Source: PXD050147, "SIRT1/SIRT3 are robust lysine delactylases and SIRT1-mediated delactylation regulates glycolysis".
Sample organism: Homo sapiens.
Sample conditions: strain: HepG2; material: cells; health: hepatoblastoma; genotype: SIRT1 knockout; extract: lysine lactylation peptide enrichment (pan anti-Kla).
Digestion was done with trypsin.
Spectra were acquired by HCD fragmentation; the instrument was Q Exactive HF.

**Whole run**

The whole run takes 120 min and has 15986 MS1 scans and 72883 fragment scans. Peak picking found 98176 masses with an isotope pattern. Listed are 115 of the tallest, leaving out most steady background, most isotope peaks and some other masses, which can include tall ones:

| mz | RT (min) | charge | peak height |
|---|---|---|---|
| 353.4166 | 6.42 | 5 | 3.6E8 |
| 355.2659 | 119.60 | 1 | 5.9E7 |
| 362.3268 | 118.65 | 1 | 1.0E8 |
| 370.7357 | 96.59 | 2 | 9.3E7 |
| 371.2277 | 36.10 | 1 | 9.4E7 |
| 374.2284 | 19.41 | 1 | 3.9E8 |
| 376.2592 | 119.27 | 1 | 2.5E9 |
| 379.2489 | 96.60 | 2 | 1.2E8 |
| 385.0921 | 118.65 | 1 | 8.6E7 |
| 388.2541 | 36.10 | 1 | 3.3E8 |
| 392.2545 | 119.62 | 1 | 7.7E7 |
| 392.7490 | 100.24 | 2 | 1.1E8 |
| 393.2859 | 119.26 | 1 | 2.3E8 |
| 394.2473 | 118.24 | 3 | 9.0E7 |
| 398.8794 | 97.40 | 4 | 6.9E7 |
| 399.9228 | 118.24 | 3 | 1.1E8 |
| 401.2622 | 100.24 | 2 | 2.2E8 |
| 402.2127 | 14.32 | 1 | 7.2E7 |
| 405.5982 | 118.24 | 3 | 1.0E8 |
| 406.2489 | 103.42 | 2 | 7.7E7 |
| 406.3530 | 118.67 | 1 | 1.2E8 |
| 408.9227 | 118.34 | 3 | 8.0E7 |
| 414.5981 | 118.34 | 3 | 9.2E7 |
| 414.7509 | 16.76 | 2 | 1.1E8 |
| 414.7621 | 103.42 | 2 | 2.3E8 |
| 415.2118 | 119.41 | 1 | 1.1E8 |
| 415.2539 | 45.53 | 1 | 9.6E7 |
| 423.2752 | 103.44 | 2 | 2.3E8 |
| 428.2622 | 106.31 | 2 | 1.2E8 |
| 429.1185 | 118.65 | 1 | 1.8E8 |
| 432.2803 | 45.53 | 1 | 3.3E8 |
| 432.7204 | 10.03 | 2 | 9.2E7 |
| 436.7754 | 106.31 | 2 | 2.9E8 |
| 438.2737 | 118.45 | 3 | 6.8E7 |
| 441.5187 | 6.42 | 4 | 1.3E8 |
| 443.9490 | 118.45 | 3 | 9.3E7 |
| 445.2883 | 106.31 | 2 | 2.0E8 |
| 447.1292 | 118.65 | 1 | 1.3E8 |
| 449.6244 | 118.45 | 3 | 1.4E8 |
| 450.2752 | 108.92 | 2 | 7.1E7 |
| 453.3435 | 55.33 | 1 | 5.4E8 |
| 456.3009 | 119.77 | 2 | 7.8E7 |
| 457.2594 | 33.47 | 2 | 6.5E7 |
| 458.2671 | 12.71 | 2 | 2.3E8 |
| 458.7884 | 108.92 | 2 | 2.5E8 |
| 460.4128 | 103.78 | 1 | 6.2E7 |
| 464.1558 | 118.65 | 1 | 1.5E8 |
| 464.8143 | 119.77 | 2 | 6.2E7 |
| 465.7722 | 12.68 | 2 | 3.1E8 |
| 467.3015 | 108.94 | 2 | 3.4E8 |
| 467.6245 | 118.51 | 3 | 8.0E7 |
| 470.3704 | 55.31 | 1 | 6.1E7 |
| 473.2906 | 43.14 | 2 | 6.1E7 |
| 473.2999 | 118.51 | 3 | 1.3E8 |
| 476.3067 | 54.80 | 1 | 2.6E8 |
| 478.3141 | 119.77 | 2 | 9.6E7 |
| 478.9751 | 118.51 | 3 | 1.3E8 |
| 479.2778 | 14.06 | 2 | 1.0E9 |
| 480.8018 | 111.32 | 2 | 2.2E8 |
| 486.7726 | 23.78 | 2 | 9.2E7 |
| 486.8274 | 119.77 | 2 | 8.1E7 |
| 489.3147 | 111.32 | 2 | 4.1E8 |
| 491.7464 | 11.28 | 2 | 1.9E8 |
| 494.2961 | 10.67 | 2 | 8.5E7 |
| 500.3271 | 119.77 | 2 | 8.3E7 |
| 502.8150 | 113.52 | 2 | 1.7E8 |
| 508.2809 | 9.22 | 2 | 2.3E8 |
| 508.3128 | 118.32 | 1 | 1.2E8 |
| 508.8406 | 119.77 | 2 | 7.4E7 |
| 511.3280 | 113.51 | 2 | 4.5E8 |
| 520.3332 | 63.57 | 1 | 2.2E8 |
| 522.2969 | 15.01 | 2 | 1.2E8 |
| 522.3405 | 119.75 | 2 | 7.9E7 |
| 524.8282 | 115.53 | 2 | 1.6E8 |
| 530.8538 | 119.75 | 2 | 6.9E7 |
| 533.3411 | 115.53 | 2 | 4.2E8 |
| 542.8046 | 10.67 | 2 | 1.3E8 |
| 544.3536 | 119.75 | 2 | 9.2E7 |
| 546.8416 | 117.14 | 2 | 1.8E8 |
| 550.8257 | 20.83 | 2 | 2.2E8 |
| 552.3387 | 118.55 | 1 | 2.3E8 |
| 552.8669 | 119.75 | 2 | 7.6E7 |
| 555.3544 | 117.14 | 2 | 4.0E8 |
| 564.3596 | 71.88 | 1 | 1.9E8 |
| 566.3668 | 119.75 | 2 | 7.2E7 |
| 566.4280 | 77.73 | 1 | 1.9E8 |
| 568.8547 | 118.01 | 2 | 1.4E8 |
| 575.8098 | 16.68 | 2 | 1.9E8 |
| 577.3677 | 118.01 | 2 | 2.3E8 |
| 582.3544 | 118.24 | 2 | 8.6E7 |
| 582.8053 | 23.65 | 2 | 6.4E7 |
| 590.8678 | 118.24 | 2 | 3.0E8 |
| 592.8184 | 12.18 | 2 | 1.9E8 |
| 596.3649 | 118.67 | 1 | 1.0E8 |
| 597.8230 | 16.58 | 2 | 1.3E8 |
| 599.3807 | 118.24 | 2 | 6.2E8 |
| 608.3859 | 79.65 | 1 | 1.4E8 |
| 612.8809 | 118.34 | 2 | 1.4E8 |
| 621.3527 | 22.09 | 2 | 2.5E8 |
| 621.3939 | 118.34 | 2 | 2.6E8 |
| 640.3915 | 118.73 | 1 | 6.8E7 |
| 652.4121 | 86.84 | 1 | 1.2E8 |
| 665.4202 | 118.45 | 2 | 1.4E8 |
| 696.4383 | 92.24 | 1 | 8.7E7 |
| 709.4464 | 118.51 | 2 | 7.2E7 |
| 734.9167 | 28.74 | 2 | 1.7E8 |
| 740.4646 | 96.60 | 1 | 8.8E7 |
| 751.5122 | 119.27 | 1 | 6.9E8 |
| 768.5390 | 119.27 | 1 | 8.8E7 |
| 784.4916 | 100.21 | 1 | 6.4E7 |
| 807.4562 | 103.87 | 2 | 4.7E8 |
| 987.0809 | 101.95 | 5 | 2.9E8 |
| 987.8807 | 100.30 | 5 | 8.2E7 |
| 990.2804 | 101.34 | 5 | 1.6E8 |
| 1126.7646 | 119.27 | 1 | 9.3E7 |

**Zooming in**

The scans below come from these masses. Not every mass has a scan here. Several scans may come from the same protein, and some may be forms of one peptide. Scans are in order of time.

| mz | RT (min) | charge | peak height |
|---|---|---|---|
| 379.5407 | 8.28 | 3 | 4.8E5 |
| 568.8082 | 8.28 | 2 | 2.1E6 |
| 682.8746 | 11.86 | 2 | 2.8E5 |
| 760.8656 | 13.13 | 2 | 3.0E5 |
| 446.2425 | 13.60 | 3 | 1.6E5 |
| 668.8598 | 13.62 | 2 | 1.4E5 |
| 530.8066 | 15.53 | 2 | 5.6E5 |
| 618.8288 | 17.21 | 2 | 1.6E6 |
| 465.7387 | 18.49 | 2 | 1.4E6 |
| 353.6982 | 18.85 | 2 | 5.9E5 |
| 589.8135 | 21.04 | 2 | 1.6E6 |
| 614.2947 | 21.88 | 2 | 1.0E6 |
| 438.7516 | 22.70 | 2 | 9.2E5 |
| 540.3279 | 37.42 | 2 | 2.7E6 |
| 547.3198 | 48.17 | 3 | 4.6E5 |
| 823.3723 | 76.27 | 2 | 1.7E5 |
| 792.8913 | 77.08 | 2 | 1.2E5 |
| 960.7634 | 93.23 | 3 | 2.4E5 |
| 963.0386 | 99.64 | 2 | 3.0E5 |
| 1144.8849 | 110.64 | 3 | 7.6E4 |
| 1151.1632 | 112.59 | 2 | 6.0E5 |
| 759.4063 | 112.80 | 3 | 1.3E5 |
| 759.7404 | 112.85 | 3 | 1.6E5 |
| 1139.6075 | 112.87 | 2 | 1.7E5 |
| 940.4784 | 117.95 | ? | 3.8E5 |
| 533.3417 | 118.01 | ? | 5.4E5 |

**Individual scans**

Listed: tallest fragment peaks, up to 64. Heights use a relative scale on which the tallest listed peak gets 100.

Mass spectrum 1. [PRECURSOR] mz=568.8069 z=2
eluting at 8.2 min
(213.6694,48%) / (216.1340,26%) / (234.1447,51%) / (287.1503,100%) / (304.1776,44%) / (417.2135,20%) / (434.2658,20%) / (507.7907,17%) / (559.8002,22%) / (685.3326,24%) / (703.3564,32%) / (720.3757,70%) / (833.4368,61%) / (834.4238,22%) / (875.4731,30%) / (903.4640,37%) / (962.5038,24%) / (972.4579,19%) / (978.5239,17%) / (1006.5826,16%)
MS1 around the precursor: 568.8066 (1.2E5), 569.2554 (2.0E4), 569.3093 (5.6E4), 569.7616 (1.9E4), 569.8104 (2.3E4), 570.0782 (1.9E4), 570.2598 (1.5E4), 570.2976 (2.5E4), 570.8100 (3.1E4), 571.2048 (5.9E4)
Call: FRPSNTK[Lactyl]SK 40%
From: Wings apart-like protein homolog (WAPL, Q7Z5K2), if the peptide is right
Fragment matches: y2 +SK at 234.1447, y3 +K[Lactyl] at 434.2658, y7 at 833.4368, y7^2 at 417.2135, b2 +FR at 304.1776, b6 at 703.3564, b7 +K[Lactyl] at 903.4640, y2-18 at 216.1340, b2-17 at 287.1503, b6-18 at 685.3326, a7 at 875.4731, prec-18^2 at 559.8002

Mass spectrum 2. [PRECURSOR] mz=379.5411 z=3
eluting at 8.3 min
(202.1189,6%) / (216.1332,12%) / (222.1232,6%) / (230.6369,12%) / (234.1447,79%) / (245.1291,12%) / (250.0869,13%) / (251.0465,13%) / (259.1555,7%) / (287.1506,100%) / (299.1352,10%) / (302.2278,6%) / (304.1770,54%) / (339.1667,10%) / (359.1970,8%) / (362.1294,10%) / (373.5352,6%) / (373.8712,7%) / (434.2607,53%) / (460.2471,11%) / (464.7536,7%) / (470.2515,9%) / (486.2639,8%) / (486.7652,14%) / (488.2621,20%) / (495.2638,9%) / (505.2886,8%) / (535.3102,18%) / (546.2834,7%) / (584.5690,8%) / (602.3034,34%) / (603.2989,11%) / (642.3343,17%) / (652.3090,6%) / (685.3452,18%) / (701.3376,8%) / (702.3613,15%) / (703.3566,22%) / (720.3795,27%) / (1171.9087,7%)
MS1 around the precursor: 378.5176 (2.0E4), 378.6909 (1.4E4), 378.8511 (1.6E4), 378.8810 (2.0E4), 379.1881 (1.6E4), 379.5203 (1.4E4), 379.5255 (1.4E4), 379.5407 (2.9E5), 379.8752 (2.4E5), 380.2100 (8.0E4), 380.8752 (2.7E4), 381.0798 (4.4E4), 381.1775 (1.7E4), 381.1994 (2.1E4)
Call: FRPSNTK[Lactyl]SK 75%
From: Wings apart-like protein homolog (WAPL, Q7Z5K2), if the peptide is right
Fragment matches: y2 +SK at 234.1447, y3 +K[Lactyl] at 434.2607, y4 +T at 535.3102, b2 +FR at 304.1770, b4 +PS at 488.2621, b5 +N at 602.3034, b6 +T at 703.3566, y2-18 at 216.1332, y4-18^2 at 259.1555, y8-18^2 at 486.2639, b2-17 at 287.1506, b4-18 at 470.2515, b6-18 at 685.3452, prec-18^3 at 373.5352, PSN internal at 299.1352, prec-18^3 M+1 at 373.8712

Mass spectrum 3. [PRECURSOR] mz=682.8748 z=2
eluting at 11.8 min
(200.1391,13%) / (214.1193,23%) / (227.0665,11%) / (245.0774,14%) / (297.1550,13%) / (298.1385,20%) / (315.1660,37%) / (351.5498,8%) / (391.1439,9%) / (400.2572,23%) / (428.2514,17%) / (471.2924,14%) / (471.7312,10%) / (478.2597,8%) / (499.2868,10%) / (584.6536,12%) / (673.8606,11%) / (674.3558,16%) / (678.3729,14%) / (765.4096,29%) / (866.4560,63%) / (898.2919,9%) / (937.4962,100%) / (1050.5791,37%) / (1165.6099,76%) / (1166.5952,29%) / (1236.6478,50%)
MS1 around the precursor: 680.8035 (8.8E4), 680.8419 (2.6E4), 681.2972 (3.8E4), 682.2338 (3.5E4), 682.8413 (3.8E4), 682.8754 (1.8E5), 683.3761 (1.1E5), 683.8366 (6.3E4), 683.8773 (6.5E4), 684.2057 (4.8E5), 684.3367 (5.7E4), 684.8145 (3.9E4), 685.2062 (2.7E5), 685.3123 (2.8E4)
Call: KADIATSK[Lactyl]TTTR 75%
From: Wings apart-like protein homolog (WAPL, Q7Z5K2), if the peptide is right
Fragment matches: y4 at 478.2597, y5 +K[Lactyl] at 678.3729, y6 +S at 765.4096, y7 +T at 866.4560, y8 +A at 937.4962, y9 +I at 1050.5791, y10 +D at 1165.6099, y11 +A at 1236.6478, b2 +KA at 200.1391, b3 +D at 315.1660, b4 +I at 428.2514, b5 +A at 499.2868, b3-18 at 297.1550, b3-17 at 298.1385, a4 at 400.2572, a5 at 471.2924, prec-18^2 at 673.8606, prec-17^2 at 674.3558

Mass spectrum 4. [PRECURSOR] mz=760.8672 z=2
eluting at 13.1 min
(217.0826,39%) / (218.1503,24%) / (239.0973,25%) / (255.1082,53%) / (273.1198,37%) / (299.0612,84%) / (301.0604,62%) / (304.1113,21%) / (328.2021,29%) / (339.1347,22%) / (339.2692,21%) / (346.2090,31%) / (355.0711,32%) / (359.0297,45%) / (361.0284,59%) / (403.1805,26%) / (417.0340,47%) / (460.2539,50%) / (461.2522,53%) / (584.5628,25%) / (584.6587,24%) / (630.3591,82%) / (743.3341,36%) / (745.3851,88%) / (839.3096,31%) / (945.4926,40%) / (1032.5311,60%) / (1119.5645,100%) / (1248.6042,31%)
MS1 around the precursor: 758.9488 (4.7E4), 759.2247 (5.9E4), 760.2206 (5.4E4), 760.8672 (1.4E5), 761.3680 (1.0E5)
Call: ANSESSK[Lactyl]DGLNQAK 75%
From: Wings apart-like protein homolog (WAPL, Q7Z5K2), if the peptide is right
Fragment matches: y2 +AK at 218.1503, y3 +Q at 346.2090, y4 +N at 460.2539, y6 +GL at 630.3591, y7 +D at 745.3851, y8 +K[Lactyl] at 945.4926, y9 +S at 1032.5311, y10 +S at 1119.5645, y11 +E at 1248.6042, b3 +ANS at 273.1198, b3-18 at 255.1082, SE internal at 217.0826, SK[Lactyl]D internal at 403.1805

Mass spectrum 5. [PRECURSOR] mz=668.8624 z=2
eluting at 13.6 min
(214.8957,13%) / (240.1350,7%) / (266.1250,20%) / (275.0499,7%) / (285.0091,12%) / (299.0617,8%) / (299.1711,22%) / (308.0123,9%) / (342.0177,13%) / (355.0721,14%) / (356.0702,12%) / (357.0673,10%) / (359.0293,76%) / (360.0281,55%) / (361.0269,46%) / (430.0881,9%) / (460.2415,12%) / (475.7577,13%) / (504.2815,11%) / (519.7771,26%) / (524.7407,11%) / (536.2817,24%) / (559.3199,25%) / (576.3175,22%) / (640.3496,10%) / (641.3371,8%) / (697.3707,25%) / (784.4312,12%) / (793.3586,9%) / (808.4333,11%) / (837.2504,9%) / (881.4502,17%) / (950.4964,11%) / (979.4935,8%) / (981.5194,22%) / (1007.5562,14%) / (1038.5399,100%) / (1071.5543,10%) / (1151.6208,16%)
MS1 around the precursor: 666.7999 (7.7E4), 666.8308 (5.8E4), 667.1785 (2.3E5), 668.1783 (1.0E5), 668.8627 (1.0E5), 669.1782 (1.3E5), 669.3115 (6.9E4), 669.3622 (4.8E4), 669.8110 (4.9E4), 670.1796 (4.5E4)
Call: NAIGGGGIGHQK[Lactyl]R 30%
From: ETS translocation variant 3 (ETV3, P41162), if the peptide is right
Fragment matches: y9 at 981.5194, y10 +G at 1038.5399, y10^2 at 519.7771, y11 +I at 1151.6208, y11^2 at 576.3175, b3 +NAI at 299.1711, b8 at 640.3496, b9 +G at 697.3707

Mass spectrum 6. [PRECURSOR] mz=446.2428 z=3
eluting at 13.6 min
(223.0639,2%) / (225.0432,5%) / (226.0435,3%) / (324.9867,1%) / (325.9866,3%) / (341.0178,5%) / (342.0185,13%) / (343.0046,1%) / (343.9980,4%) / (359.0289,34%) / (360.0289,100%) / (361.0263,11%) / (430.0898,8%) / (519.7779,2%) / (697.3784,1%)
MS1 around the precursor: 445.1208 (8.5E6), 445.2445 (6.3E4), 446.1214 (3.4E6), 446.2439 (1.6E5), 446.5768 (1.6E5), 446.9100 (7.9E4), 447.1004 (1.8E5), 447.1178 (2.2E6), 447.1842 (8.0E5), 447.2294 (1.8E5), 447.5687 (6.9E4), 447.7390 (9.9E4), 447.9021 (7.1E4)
Call: NAIGGGGIGHQK[Lactyl]R 35%
From: ETS translocation variant 3 (ETV3, P41162), if the peptide is right
Fragment matches: y5 at 697.3784, y10^2 at 519.7779

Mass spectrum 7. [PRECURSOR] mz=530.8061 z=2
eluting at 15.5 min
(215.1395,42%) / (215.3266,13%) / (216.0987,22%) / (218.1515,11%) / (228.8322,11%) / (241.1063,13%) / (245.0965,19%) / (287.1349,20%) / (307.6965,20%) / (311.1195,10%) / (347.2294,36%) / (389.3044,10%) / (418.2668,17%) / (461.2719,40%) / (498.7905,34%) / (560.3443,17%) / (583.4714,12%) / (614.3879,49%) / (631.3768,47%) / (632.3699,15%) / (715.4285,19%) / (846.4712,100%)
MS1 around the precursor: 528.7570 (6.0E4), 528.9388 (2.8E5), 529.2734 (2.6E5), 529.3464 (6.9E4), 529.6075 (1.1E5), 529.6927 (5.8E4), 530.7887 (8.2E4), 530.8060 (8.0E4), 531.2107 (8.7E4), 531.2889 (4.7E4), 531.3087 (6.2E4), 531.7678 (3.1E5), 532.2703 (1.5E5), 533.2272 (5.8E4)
Call: TISQAVNK[Lactyl]K 80%; or TISQAVNKK[Lactyl] 5%
From: Nck-associated protein 1 (NCKAP1, Q9Y2A7)
Fragment matches under the best match: y2 +K[Lactyl]K at 347.2294, y3 +N at 461.2719, y4 +V at 560.3443, y5 +A at 631.3768, y7 +SQ at 846.4712, b2 +TI at 215.1395, SQ internal at 216.0987, SQA internal at 287.1349

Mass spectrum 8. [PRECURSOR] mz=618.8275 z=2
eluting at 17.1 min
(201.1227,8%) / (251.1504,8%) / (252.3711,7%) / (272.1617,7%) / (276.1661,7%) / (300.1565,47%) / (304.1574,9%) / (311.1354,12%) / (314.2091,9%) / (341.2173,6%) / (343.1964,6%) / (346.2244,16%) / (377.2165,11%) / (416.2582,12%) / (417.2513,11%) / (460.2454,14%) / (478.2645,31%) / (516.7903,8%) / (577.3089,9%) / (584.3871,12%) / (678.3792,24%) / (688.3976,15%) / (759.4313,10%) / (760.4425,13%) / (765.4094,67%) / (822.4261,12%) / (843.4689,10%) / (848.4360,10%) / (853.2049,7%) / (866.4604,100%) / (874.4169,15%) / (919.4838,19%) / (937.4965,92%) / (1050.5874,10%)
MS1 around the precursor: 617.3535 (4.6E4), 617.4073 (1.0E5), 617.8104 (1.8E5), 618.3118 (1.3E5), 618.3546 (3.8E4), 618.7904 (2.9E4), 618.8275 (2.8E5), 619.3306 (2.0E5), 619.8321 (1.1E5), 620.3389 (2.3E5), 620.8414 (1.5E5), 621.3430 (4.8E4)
Call: ADIATSK[Lactyl]TTTR 75%
From: Wings apart-like protein homolog (WAPL, Q7Z5K2), if the peptide is right
Fragment matches: y2 +TR at 276.1661, y3 +T at 377.2165, y4 +T at 478.2645, y5 +K[Lactyl] at 678.3792, y6 +S at 765.4094, y7 +T at 866.4604, y8 +A at 937.4965, y9 +I at 1050.5874, b3 +ADI at 300.1565, y8-18 at 919.4838, y9-18^2 at 516.7903, a3 at 272.1617

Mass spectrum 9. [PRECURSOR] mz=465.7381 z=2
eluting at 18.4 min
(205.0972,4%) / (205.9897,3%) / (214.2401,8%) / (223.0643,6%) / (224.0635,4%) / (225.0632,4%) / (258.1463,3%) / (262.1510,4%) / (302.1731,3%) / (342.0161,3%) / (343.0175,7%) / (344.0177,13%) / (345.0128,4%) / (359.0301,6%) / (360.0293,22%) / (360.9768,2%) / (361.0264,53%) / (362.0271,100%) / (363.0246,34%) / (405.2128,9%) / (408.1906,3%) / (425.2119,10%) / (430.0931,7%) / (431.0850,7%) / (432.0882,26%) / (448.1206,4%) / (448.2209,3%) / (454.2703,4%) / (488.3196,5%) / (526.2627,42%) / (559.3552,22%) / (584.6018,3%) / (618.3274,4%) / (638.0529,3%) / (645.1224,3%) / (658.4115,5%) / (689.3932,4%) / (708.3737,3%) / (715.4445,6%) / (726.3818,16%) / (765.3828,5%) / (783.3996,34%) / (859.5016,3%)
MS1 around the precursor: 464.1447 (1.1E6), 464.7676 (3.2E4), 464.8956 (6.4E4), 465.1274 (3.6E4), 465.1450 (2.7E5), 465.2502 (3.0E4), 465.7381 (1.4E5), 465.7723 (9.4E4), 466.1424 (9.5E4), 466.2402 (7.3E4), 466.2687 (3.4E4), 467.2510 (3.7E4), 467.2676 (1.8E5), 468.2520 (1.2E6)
Call: FGK[Lactyl]TYSR 75%
From: Wings apart-like protein homolog (WAPL, Q7Z5K2), if the peptide is right
Fragment matches: y2 +SR at 262.1510, y3 +Y at 425.2119, y4 +T at 526.2627, y5 +K[Lactyl] at 726.3818, y6 +G at 783.3996, b2 +FG at 205.0972, b3 +K[Lactyl] at 405.2128, y3-17 at 408.1906, y5-18 at 708.3737, y6-18 at 765.3828

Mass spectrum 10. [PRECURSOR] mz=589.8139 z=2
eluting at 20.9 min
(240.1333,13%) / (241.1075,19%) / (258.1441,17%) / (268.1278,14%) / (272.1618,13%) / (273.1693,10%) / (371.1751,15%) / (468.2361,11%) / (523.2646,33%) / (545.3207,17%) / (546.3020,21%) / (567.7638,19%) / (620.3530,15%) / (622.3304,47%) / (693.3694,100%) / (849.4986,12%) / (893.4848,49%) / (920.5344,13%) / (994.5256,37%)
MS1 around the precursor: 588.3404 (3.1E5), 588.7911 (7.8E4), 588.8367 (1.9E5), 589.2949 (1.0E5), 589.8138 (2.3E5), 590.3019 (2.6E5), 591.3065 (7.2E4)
Call: SPTK[Lactyl]AVYNAR 75%
From: Wings apart-like protein homolog (WAPL, Q7Z5K2), if the peptide is right
Fragment matches: y4 at 523.2646, y5 +V at 622.3304, y6 +A at 693.3694, y7 +K[Lactyl] at 893.4848, y8 +T at 994.5256, y9^2 +P at 546.3020, b3-18 at 268.1278, a3 at 258.1441, K[Lactyl]A internal at 272.1618

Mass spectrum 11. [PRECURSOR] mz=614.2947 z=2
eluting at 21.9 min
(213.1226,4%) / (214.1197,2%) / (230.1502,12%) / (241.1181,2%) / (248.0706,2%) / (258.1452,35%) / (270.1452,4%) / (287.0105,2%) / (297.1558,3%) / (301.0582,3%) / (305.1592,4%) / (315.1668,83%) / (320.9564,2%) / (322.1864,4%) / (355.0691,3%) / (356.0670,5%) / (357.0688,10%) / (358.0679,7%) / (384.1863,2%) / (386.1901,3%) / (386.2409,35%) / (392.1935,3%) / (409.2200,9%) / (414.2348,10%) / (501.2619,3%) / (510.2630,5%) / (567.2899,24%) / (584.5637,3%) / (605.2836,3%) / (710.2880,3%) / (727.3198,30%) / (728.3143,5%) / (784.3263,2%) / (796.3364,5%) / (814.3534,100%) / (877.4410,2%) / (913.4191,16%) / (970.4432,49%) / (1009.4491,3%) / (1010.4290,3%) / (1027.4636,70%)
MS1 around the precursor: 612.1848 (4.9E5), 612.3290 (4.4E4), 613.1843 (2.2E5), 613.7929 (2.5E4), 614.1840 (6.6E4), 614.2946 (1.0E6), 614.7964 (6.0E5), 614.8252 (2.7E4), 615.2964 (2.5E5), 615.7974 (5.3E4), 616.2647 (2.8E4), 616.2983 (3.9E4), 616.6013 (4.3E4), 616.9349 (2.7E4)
Call: K[Lactyl]GGVSC[Carbamidomethyl]GTSFR 75%
From: Wings apart-like protein homolog (WAPL, Q7Z5K2), if the peptide is right
Fragment matches: y2 +FR at 322.1864, y3 +S at 409.2200, y4 +T at 510.2630, y5 +G at 567.2899, y6 +C[Carbamidomethyl] at 727.3198, y7 +S at 814.3534, y8 +V at 913.4191, y9 +G at 970.4432, y10 +G at 1027.4636, b2 +K[Lactyl]G at 258.1452, b3 +G at 315.1668, b4 +V at 414.2348, b5 +S at 501.2619, y2-17 at 305.1592, y3-17 at 392.1935, y6-17 at 710.2880, y7-18 at 796.3364, y10-18 at 1009.4491, y10-17 at 1010.4290, b2-17 at 241.1181, b3-18 at 297.1558, a2 at 230.1502, a4 at 386.2409, prec-18^2 at 605.2836, GGV internal at 214.1197, SC[Carbamidomethyl] internal at 248.0706

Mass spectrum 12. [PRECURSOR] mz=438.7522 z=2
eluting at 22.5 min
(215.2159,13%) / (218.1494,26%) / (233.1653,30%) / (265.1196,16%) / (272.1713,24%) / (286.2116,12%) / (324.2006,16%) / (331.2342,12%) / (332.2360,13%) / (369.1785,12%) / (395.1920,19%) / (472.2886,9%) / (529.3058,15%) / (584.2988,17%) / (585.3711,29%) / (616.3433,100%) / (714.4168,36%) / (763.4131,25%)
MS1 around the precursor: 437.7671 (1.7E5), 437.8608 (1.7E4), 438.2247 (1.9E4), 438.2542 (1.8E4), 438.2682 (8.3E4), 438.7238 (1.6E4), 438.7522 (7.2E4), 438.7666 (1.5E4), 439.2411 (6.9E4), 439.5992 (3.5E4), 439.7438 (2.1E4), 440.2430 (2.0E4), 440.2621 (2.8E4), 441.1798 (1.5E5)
Call: IFSGPK[Lactyl]R 75%
From: Wings apart-like protein homolog (WAPL, Q7Z5K2), if the peptide is right
Fragment matches: y3 +PK[Lactyl]R at 472.2886, y4 +G at 529.3058, y5 +S at 616.3433, y6 +F at 763.4131, a2 at 233.1653

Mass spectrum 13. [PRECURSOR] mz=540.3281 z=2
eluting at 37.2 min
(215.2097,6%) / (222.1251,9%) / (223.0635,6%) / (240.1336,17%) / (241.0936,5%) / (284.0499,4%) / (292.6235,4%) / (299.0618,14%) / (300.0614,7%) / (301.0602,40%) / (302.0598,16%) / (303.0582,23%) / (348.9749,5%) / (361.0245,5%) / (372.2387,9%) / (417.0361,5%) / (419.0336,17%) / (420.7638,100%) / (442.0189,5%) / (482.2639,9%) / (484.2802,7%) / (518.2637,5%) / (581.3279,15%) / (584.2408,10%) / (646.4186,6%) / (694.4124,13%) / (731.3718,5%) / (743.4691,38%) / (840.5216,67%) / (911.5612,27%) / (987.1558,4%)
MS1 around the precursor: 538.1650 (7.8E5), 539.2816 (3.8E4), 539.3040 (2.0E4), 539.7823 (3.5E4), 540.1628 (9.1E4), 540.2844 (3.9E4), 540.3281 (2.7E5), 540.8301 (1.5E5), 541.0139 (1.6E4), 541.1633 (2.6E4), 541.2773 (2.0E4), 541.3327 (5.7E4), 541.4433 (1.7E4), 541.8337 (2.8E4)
Call: APAPPSK[Lactyl]VIK 35%
From: Wings apart-like protein homolog (WAPL, Q7Z5K2), if the peptide is right
Fragment matches: y5 at 646.4186, y6 +P at 743.4691, y6^2 at 372.2387, y7 +P at 840.5216, y7^2 at 420.7638, y8 +A at 911.5612, b3 +APA at 240.1336, b3-18 at 222.1251, PPSK[Lactyl] internal at 482.2639, PSK[Lactyl]V internal at 484.2802, PPSK[Lactyl]V internal at 581.3279, PPSK[Lactyl]VI internal at 694.4124

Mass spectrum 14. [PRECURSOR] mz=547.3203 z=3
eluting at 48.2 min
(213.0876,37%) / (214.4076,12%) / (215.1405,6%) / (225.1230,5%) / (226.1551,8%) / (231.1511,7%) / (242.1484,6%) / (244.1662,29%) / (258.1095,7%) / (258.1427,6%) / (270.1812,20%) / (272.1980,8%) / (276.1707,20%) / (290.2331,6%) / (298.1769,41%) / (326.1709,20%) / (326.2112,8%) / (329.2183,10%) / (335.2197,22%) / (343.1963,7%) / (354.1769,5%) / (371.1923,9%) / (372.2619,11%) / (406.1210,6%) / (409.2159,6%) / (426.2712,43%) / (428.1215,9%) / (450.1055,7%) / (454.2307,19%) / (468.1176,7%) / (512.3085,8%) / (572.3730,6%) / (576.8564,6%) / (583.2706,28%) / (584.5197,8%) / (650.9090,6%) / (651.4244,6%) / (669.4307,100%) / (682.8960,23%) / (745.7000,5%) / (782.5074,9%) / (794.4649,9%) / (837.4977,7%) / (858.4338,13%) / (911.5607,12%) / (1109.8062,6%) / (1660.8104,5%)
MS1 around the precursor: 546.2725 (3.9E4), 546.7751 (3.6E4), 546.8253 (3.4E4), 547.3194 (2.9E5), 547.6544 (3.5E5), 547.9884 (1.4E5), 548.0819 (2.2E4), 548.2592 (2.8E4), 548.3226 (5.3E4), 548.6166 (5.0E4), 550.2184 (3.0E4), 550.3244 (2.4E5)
Call: FKPDIQEIPK[Lactyl]KPK 80%; or FKPDIQEIPKK[Lactyl]PK 10%
From: Wings apart-like protein homolog (WAPL, Q7Z5K2)
Fragment matches under the best match: y2 +PK at 244.1662, y3 +K at 372.2619, y4 +K[Lactyl] at 572.3730, y5 +P at 669.4307, y5^2 at 335.2197, y6 +I at 782.5074, y7 +E at 911.5607, y9^2 +IQ at 576.8564, y11^2 +PD at 682.8960, b2 +FK at 276.1707, b7 at 858.4338, y2-18 at 226.1551, PDI internal at 326.1709, IQE internal at 371.1923, PK[Lactyl]K internal at 426.2712, PDIQ internal at 454.2307, PDIQE internal at 583.2706

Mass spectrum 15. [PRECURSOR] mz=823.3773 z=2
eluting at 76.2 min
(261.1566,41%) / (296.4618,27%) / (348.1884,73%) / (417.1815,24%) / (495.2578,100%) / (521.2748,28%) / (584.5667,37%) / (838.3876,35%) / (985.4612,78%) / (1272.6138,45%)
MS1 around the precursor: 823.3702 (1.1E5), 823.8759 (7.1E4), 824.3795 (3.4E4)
Call: GGN[Deamidated]GSSK[Lactyl]FDEVFSNK 30%; or GGNGSSK[Lactyl]FDEVFSNK as its M+1 isotope 10%
From: Wings apart-like protein homolog (WAPL, Q7Z5K2), if the peptide is right
Fragment matches under the best match: y2 +NK at 261.1566, y3 +S at 348.1884, y4 +F at 495.2578, y8 at 985.4612, y10 +SK[Lactyl] at 1272.6138

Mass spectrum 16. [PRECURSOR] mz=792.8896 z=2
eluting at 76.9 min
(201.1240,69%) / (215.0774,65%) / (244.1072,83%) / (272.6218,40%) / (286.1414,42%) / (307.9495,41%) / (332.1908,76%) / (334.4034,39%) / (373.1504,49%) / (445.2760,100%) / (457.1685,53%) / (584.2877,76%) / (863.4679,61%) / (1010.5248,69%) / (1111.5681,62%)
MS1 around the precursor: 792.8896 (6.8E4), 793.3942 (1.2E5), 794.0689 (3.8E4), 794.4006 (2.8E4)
Call: WGETTFM[Oxidation]AK[Lactyl]LGQK 75%
From: Wings apart-like protein homolog (WAPL, Q7Z5K2), if the peptide is right
Fragment matches: y3 +GQK at 332.1908, y4 +L at 445.2760, y7 +M[Oxidation]AK[Lactyl] at 863.4679, y8 +F at 1010.5248, y9 +T at 1111.5681, b2 +WG at 244.1072, b3 +E at 373.1504

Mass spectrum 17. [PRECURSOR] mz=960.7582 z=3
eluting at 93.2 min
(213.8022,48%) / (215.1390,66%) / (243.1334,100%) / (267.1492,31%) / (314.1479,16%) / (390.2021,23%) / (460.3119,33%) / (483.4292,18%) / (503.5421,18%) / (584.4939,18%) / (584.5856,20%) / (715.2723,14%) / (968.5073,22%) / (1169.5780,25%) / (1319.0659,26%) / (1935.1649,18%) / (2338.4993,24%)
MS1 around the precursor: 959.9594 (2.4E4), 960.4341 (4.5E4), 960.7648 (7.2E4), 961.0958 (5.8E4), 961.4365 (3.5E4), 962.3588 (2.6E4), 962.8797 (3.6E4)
Call: LEFFGFEDHETGGDEGGSGSSNYK[Lactyl]IK as its M+1 isotope 40%
From: Wings apart-like protein homolog (WAPL, Q7Z5K2), if the peptide is right
Fragment matches: y3 +K[Lactyl]IK at 460.3119, y8 at 968.5073, y11 +GGS at 1169.5780, y24^2 at 1319.0659, b2 +LE at 243.1334, b3 +F at 390.2021, a2 at 215.1390

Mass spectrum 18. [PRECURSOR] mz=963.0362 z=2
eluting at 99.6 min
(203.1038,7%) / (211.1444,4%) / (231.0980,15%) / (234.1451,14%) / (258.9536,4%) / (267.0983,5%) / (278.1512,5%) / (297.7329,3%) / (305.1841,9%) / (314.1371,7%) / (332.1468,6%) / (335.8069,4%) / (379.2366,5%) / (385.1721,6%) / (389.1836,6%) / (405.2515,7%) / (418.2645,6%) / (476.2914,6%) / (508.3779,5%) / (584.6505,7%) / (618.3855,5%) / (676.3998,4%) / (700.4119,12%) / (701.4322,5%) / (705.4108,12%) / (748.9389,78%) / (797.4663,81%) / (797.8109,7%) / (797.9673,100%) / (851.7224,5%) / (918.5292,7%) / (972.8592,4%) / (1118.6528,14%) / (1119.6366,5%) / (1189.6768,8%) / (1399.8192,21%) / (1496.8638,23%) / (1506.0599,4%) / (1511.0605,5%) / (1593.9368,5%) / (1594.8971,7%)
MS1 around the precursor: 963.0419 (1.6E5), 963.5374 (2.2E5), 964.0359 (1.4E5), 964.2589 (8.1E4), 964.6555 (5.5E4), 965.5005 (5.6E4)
Call: TETPPPLASLNVSK[Lactyl]LASK 90%
From: Protein LSM12 (LSM12, Q3MHD2)
Fragment matches: y2 +SK at 234.1451, y3 +A at 305.1841, y4 +L at 418.2645, y5 +K[Lactyl] at 618.3855, y6 +S at 705.4108, y8 +NV at 918.5292, y10 +SL at 1118.6528, y11 +A at 1189.6768, y13 +PL at 1399.8192, y13^2 at 700.4119, y14 +P at 1496.8638, y14^2 at 748.9389, y15 +P at 1593.9368, y15^2 at 797.4663, b2 +TE at 231.0980, b3 +T at 332.1468, b3-18 at 314.1371, a2 at 203.1038, PL internal at 211.1444, PPLA internal at 379.2366, PPPL internal at 405.2515, PPPLA internal at 476.2914, y15^2 M+1 at 797.9673

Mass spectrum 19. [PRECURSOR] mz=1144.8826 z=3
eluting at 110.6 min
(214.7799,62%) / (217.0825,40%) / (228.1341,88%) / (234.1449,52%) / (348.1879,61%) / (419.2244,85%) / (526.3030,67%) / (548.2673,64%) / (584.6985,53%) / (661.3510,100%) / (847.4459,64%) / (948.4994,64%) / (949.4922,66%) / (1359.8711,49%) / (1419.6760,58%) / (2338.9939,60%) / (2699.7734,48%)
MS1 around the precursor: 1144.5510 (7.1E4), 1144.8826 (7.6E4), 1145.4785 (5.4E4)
Call: NLAQVK[Lactyl]C[Carbamidomethyl]SSYSESSEAAQLEEVTSVLEANSK as its M+2 isotope 40%
From: Wings apart-like protein homolog (WAPL, Q7Z5K2), if the peptide is right
Fragment matches: y2 +SK at 234.1449, y3 +N at 348.1879, y4 +A at 419.2244, y5 +E at 548.2673, y6 +L at 661.3510, y8 +SV at 847.4459, y9 +T at 948.4994, b2 +NL at 228.1341, b5 +AQV at 526.3030, SE internal at 217.0825

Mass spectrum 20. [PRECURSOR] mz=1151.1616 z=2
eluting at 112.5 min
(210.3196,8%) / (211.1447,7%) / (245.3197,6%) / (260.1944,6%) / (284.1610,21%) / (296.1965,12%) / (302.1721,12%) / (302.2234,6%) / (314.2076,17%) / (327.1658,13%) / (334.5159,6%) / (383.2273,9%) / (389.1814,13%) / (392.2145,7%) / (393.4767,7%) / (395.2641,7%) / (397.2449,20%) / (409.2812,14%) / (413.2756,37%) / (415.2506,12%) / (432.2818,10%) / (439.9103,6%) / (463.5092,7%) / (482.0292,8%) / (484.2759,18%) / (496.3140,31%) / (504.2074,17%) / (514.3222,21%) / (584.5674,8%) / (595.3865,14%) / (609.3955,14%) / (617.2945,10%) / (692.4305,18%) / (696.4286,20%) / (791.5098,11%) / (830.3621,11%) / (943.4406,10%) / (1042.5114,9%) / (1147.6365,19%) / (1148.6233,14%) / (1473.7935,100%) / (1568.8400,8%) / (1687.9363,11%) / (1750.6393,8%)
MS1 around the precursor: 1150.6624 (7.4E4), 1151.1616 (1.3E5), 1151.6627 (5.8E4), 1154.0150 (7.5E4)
Call: VIK[Lactyl]TVTIPTQPYQDIVTALK as its M+1 isotope 40%
From: Wings apart-like protein homolog (WAPL, Q7Z5K2), if the peptide is right
Fragment matches: y2 +LK at 260.1944, y4 +TA at 432.2818, y10 at 1147.6365, y13 +PTQ at 1473.7935, y15 +TI at 1687.9363, b3 +VIK[Lactyl] at 413.2756, b4 +T at 514.3222, y3-17 at 314.2076, y4-17 at 415.2506, b3-18 at 395.2641, b4-18 at 496.3140, b5-18 at 595.3865, b6-18 at 696.4286, IP internal at 211.1447, K[Lactyl]T-18 internal at 284.1610, K[Lactyl]T internal at 302.1721, PTQ internal at 327.1658, QPY internal at 389.1814, PYQD internal at 504.2074, PYQDI internal at 617.2945

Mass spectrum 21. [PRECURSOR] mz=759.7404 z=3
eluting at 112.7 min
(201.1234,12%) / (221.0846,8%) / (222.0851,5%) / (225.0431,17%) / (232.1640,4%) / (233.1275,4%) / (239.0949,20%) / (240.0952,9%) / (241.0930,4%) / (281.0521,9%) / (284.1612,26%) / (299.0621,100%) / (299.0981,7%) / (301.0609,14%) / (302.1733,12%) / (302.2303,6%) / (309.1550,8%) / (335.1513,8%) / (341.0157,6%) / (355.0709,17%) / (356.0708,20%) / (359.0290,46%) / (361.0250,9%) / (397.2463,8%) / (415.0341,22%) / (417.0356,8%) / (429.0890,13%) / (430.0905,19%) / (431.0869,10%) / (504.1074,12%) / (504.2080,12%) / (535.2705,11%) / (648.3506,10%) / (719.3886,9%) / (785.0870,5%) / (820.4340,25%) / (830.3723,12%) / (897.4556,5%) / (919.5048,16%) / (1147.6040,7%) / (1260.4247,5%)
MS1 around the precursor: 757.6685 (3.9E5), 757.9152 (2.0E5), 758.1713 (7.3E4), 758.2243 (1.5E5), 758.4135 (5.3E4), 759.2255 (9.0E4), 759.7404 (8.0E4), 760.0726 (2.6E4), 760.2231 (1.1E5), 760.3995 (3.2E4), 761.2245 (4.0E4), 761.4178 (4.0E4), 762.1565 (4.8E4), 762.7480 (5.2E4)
Call: TVTIPTQPYQDIVTALK[Lactyl]C[Carbamidomethyl]R as its M+1 isotope 90%
From: Wings apart-like protein homolog (WAPL, Q7Z5K2)
Fragment matches: y2 +C[Carbamidomethyl]R at 335.1513, y3 +K[Lactyl] at 535.2705, y4 +L at 648.3506, y5 +A at 719.3886, y6 +T at 820.4340, y7 +V at 919.5048, y9 +DI at 1147.6040, b2 +TV at 201.1234, b3 +T at 302.1733, b3-18 at 284.1612, b4-18 at 397.2463, PYQD internal at 504.2080

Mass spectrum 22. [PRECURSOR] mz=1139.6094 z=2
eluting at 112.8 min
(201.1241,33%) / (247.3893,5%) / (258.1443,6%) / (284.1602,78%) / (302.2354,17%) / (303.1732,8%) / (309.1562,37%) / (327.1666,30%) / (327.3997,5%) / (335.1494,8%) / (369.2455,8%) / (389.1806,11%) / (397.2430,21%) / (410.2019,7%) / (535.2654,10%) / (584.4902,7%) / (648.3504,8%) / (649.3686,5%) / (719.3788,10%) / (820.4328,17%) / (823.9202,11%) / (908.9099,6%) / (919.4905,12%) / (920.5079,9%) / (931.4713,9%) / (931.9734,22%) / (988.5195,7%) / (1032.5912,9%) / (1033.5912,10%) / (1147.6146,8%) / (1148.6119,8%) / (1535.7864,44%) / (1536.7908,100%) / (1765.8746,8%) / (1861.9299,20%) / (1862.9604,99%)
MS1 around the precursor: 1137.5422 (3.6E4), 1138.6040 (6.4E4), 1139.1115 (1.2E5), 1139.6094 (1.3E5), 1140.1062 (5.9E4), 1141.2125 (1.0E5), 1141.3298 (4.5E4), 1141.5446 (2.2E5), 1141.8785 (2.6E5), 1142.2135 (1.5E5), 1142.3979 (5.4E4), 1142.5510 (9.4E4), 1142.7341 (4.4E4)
Call: TVTIPTQPYQDIVTALK[Lactyl]C[Carbamidomethyl]R as its M+2 isotope 90%
From: Wings apart-like protein homolog (WAPL, Q7Z5K2)
Fragment matches: y2 +C[Carbamidomethyl]R at 335.1494, y3 +K[Lactyl] at 535.2654, y4 +L at 648.3504, y5 +A at 719.3788, y6 +T at 820.4328, y7 +V at 919.4905, y8 +I at 1032.5912, y9 +D at 1147.6146, y12 +PYQ at 1535.7864, y15 +PTQ at 1861.9299, y15^2 at 931.4713, b2 +TV at 201.1241, y13-17^2 at 823.9202, b3-18 at 284.1602, b4-18 at 397.2430, PTQ-18 internal at 309.1562, PTQ internal at 327.1666, QPY internal at 389.1806, y15^2 M+1 at 931.9734, y8 M+1 at 1033.5912, y9 M+1 at 1148.6119, y12 M+1 at 1536.7908

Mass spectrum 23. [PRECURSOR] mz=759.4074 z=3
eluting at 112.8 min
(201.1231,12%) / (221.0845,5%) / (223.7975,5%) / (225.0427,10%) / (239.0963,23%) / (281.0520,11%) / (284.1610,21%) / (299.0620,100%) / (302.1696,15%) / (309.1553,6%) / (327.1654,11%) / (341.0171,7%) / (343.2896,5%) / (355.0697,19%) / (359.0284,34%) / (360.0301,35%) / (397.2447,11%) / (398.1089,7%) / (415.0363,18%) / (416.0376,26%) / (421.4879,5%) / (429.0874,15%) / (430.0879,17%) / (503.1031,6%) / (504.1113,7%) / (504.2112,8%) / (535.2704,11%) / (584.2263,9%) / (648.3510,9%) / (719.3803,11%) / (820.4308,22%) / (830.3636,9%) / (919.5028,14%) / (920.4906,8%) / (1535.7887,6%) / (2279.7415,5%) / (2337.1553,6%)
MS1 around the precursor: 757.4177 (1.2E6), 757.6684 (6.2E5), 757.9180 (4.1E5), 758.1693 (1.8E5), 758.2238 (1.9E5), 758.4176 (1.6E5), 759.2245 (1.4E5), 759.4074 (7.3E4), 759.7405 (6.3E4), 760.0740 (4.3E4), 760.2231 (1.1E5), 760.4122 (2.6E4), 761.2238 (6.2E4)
Call: TVTIPTQPYQDIVTALK[Lactyl]C[Carbamidomethyl]R 40%
From: Wings apart-like protein homolog (WAPL, Q7Z5K2), if the peptide is right
Fragment matches: y3 +K[Lactyl]C[Carbamidomethyl]R at 535.2704, y4 +L at 648.3510, y5 +A at 719.3803, y6 +T at 820.4308, y7 +V at 919.5028, y12 at 1535.7887, b2 +TV at 201.1231, b3 +T at 302.1696, b3-18 at 284.1610, b4-18 at 397.2447, PTQ-18 internal at 309.1553, PTQ internal at 327.1654, PYQD internal at 504.2112

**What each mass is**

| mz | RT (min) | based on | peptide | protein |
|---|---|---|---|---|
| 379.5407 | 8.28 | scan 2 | FRPSNTK[Lactyl]SK (uncertain) | WAPL, if the peptide is right |
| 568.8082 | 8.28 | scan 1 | FRPSNTK[Lactyl]SK (only a guess) | WAPL, if the peptide is right |
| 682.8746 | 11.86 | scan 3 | KADIATSK[Lactyl]TTTR (uncertain) | WAPL, if the peptide is right |
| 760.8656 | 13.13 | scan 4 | ANSESSK[Lactyl]DGLNQAK (uncertain) | WAPL, if the peptide is right |
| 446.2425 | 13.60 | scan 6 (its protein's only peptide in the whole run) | NAIGGGGIGHQK[Lactyl]R (only a guess) | ETV3, if the peptide is right (rests on one peptide) |
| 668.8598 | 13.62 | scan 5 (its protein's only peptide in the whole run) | NAIGGGGIGHQK[Lactyl]R (only a guess) | ETV3, if the peptide is right (rests on one peptide) |
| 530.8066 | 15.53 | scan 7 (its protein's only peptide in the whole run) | TISQAVNK[Lactyl]K (site uncertain) | NCKAP1 (rests on one peptide) |
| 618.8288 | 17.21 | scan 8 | ADIATSK[Lactyl]TTTR (uncertain) | WAPL, if the peptide is right |
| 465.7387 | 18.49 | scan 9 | FGK[Lactyl]TYSR (uncertain) | WAPL, if the peptide is right |
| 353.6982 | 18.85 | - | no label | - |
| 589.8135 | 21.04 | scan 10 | SPTK[Lactyl]AVYNAR (uncertain) | WAPL, if the peptide is right |
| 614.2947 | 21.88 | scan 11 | K[Lactyl]GGVSC[Carbamidomethyl]GTSFR (uncertain) | WAPL, if the peptide is right |
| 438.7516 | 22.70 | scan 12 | IFSGPK[Lactyl]R (uncertain) | WAPL, if the peptide is right |
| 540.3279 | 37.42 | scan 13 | APAPPSK[Lactyl]VIK (only a guess) | WAPL, if the peptide is right |
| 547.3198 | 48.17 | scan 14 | FKPDIQEIPK[Lactyl]KPK (site uncertain) | WAPL |
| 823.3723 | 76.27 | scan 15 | GGN[Deamidated]GSSK[Lactyl]FDEVFSNK (only a guess) | WAPL, if the peptide is right |
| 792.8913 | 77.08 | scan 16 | WGETTFM[Oxidation]AK[Lactyl]LGQK (uncertain) | WAPL, if the peptide is right |
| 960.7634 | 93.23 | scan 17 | LEFFGFEDHETGGDEGGSGSSNYK[Lactyl]IK as its M+1 isotope (only a guess) | WAPL, if the peptide is right |
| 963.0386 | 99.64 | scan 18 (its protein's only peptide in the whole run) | TETPPPLASLNVSK[Lactyl]LASK | LSM12 (rests on one peptide) |
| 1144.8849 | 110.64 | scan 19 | NLAQVK[Lactyl]C[Carbamidomethyl]SSYSESSEAAQLEEVTSVLEANSK as its M+2 isotope (only a guess) | WAPL, if the peptide is right |
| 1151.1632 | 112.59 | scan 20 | VIK[Lactyl]TVTIPTQPYQDIVTALK as its M+1 isotope (only a guess) | WAPL, if the peptide is right |
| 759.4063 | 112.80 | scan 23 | TVTIPTQPYQDIVTALK[Lactyl]C[Carbamidomethyl]R (only a guess) | WAPL, if the peptide is right |
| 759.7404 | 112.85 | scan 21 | TVTIPTQPYQDIVTALK[Lactyl]C[Carbamidomethyl]R as its M+1 isotope | WAPL |
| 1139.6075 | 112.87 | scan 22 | TVTIPTQPYQDIVTALK[Lactyl]C[Carbamidomethyl]R as its M+2 isotope | WAPL |
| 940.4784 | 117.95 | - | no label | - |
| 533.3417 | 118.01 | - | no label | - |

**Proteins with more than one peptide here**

- Scans 14, 21 and 22: 2 peptides of Wings apart-like protein homolog (WAPL, Q7Z5K2). These scans cover residues 51-63 and 608-626 of its 1190 residues. Scans 1, 2, 3, 4, 8, 9, 10, 11, 12, 13, 15, 16, 17, 19, 20 and 23 may belong here too.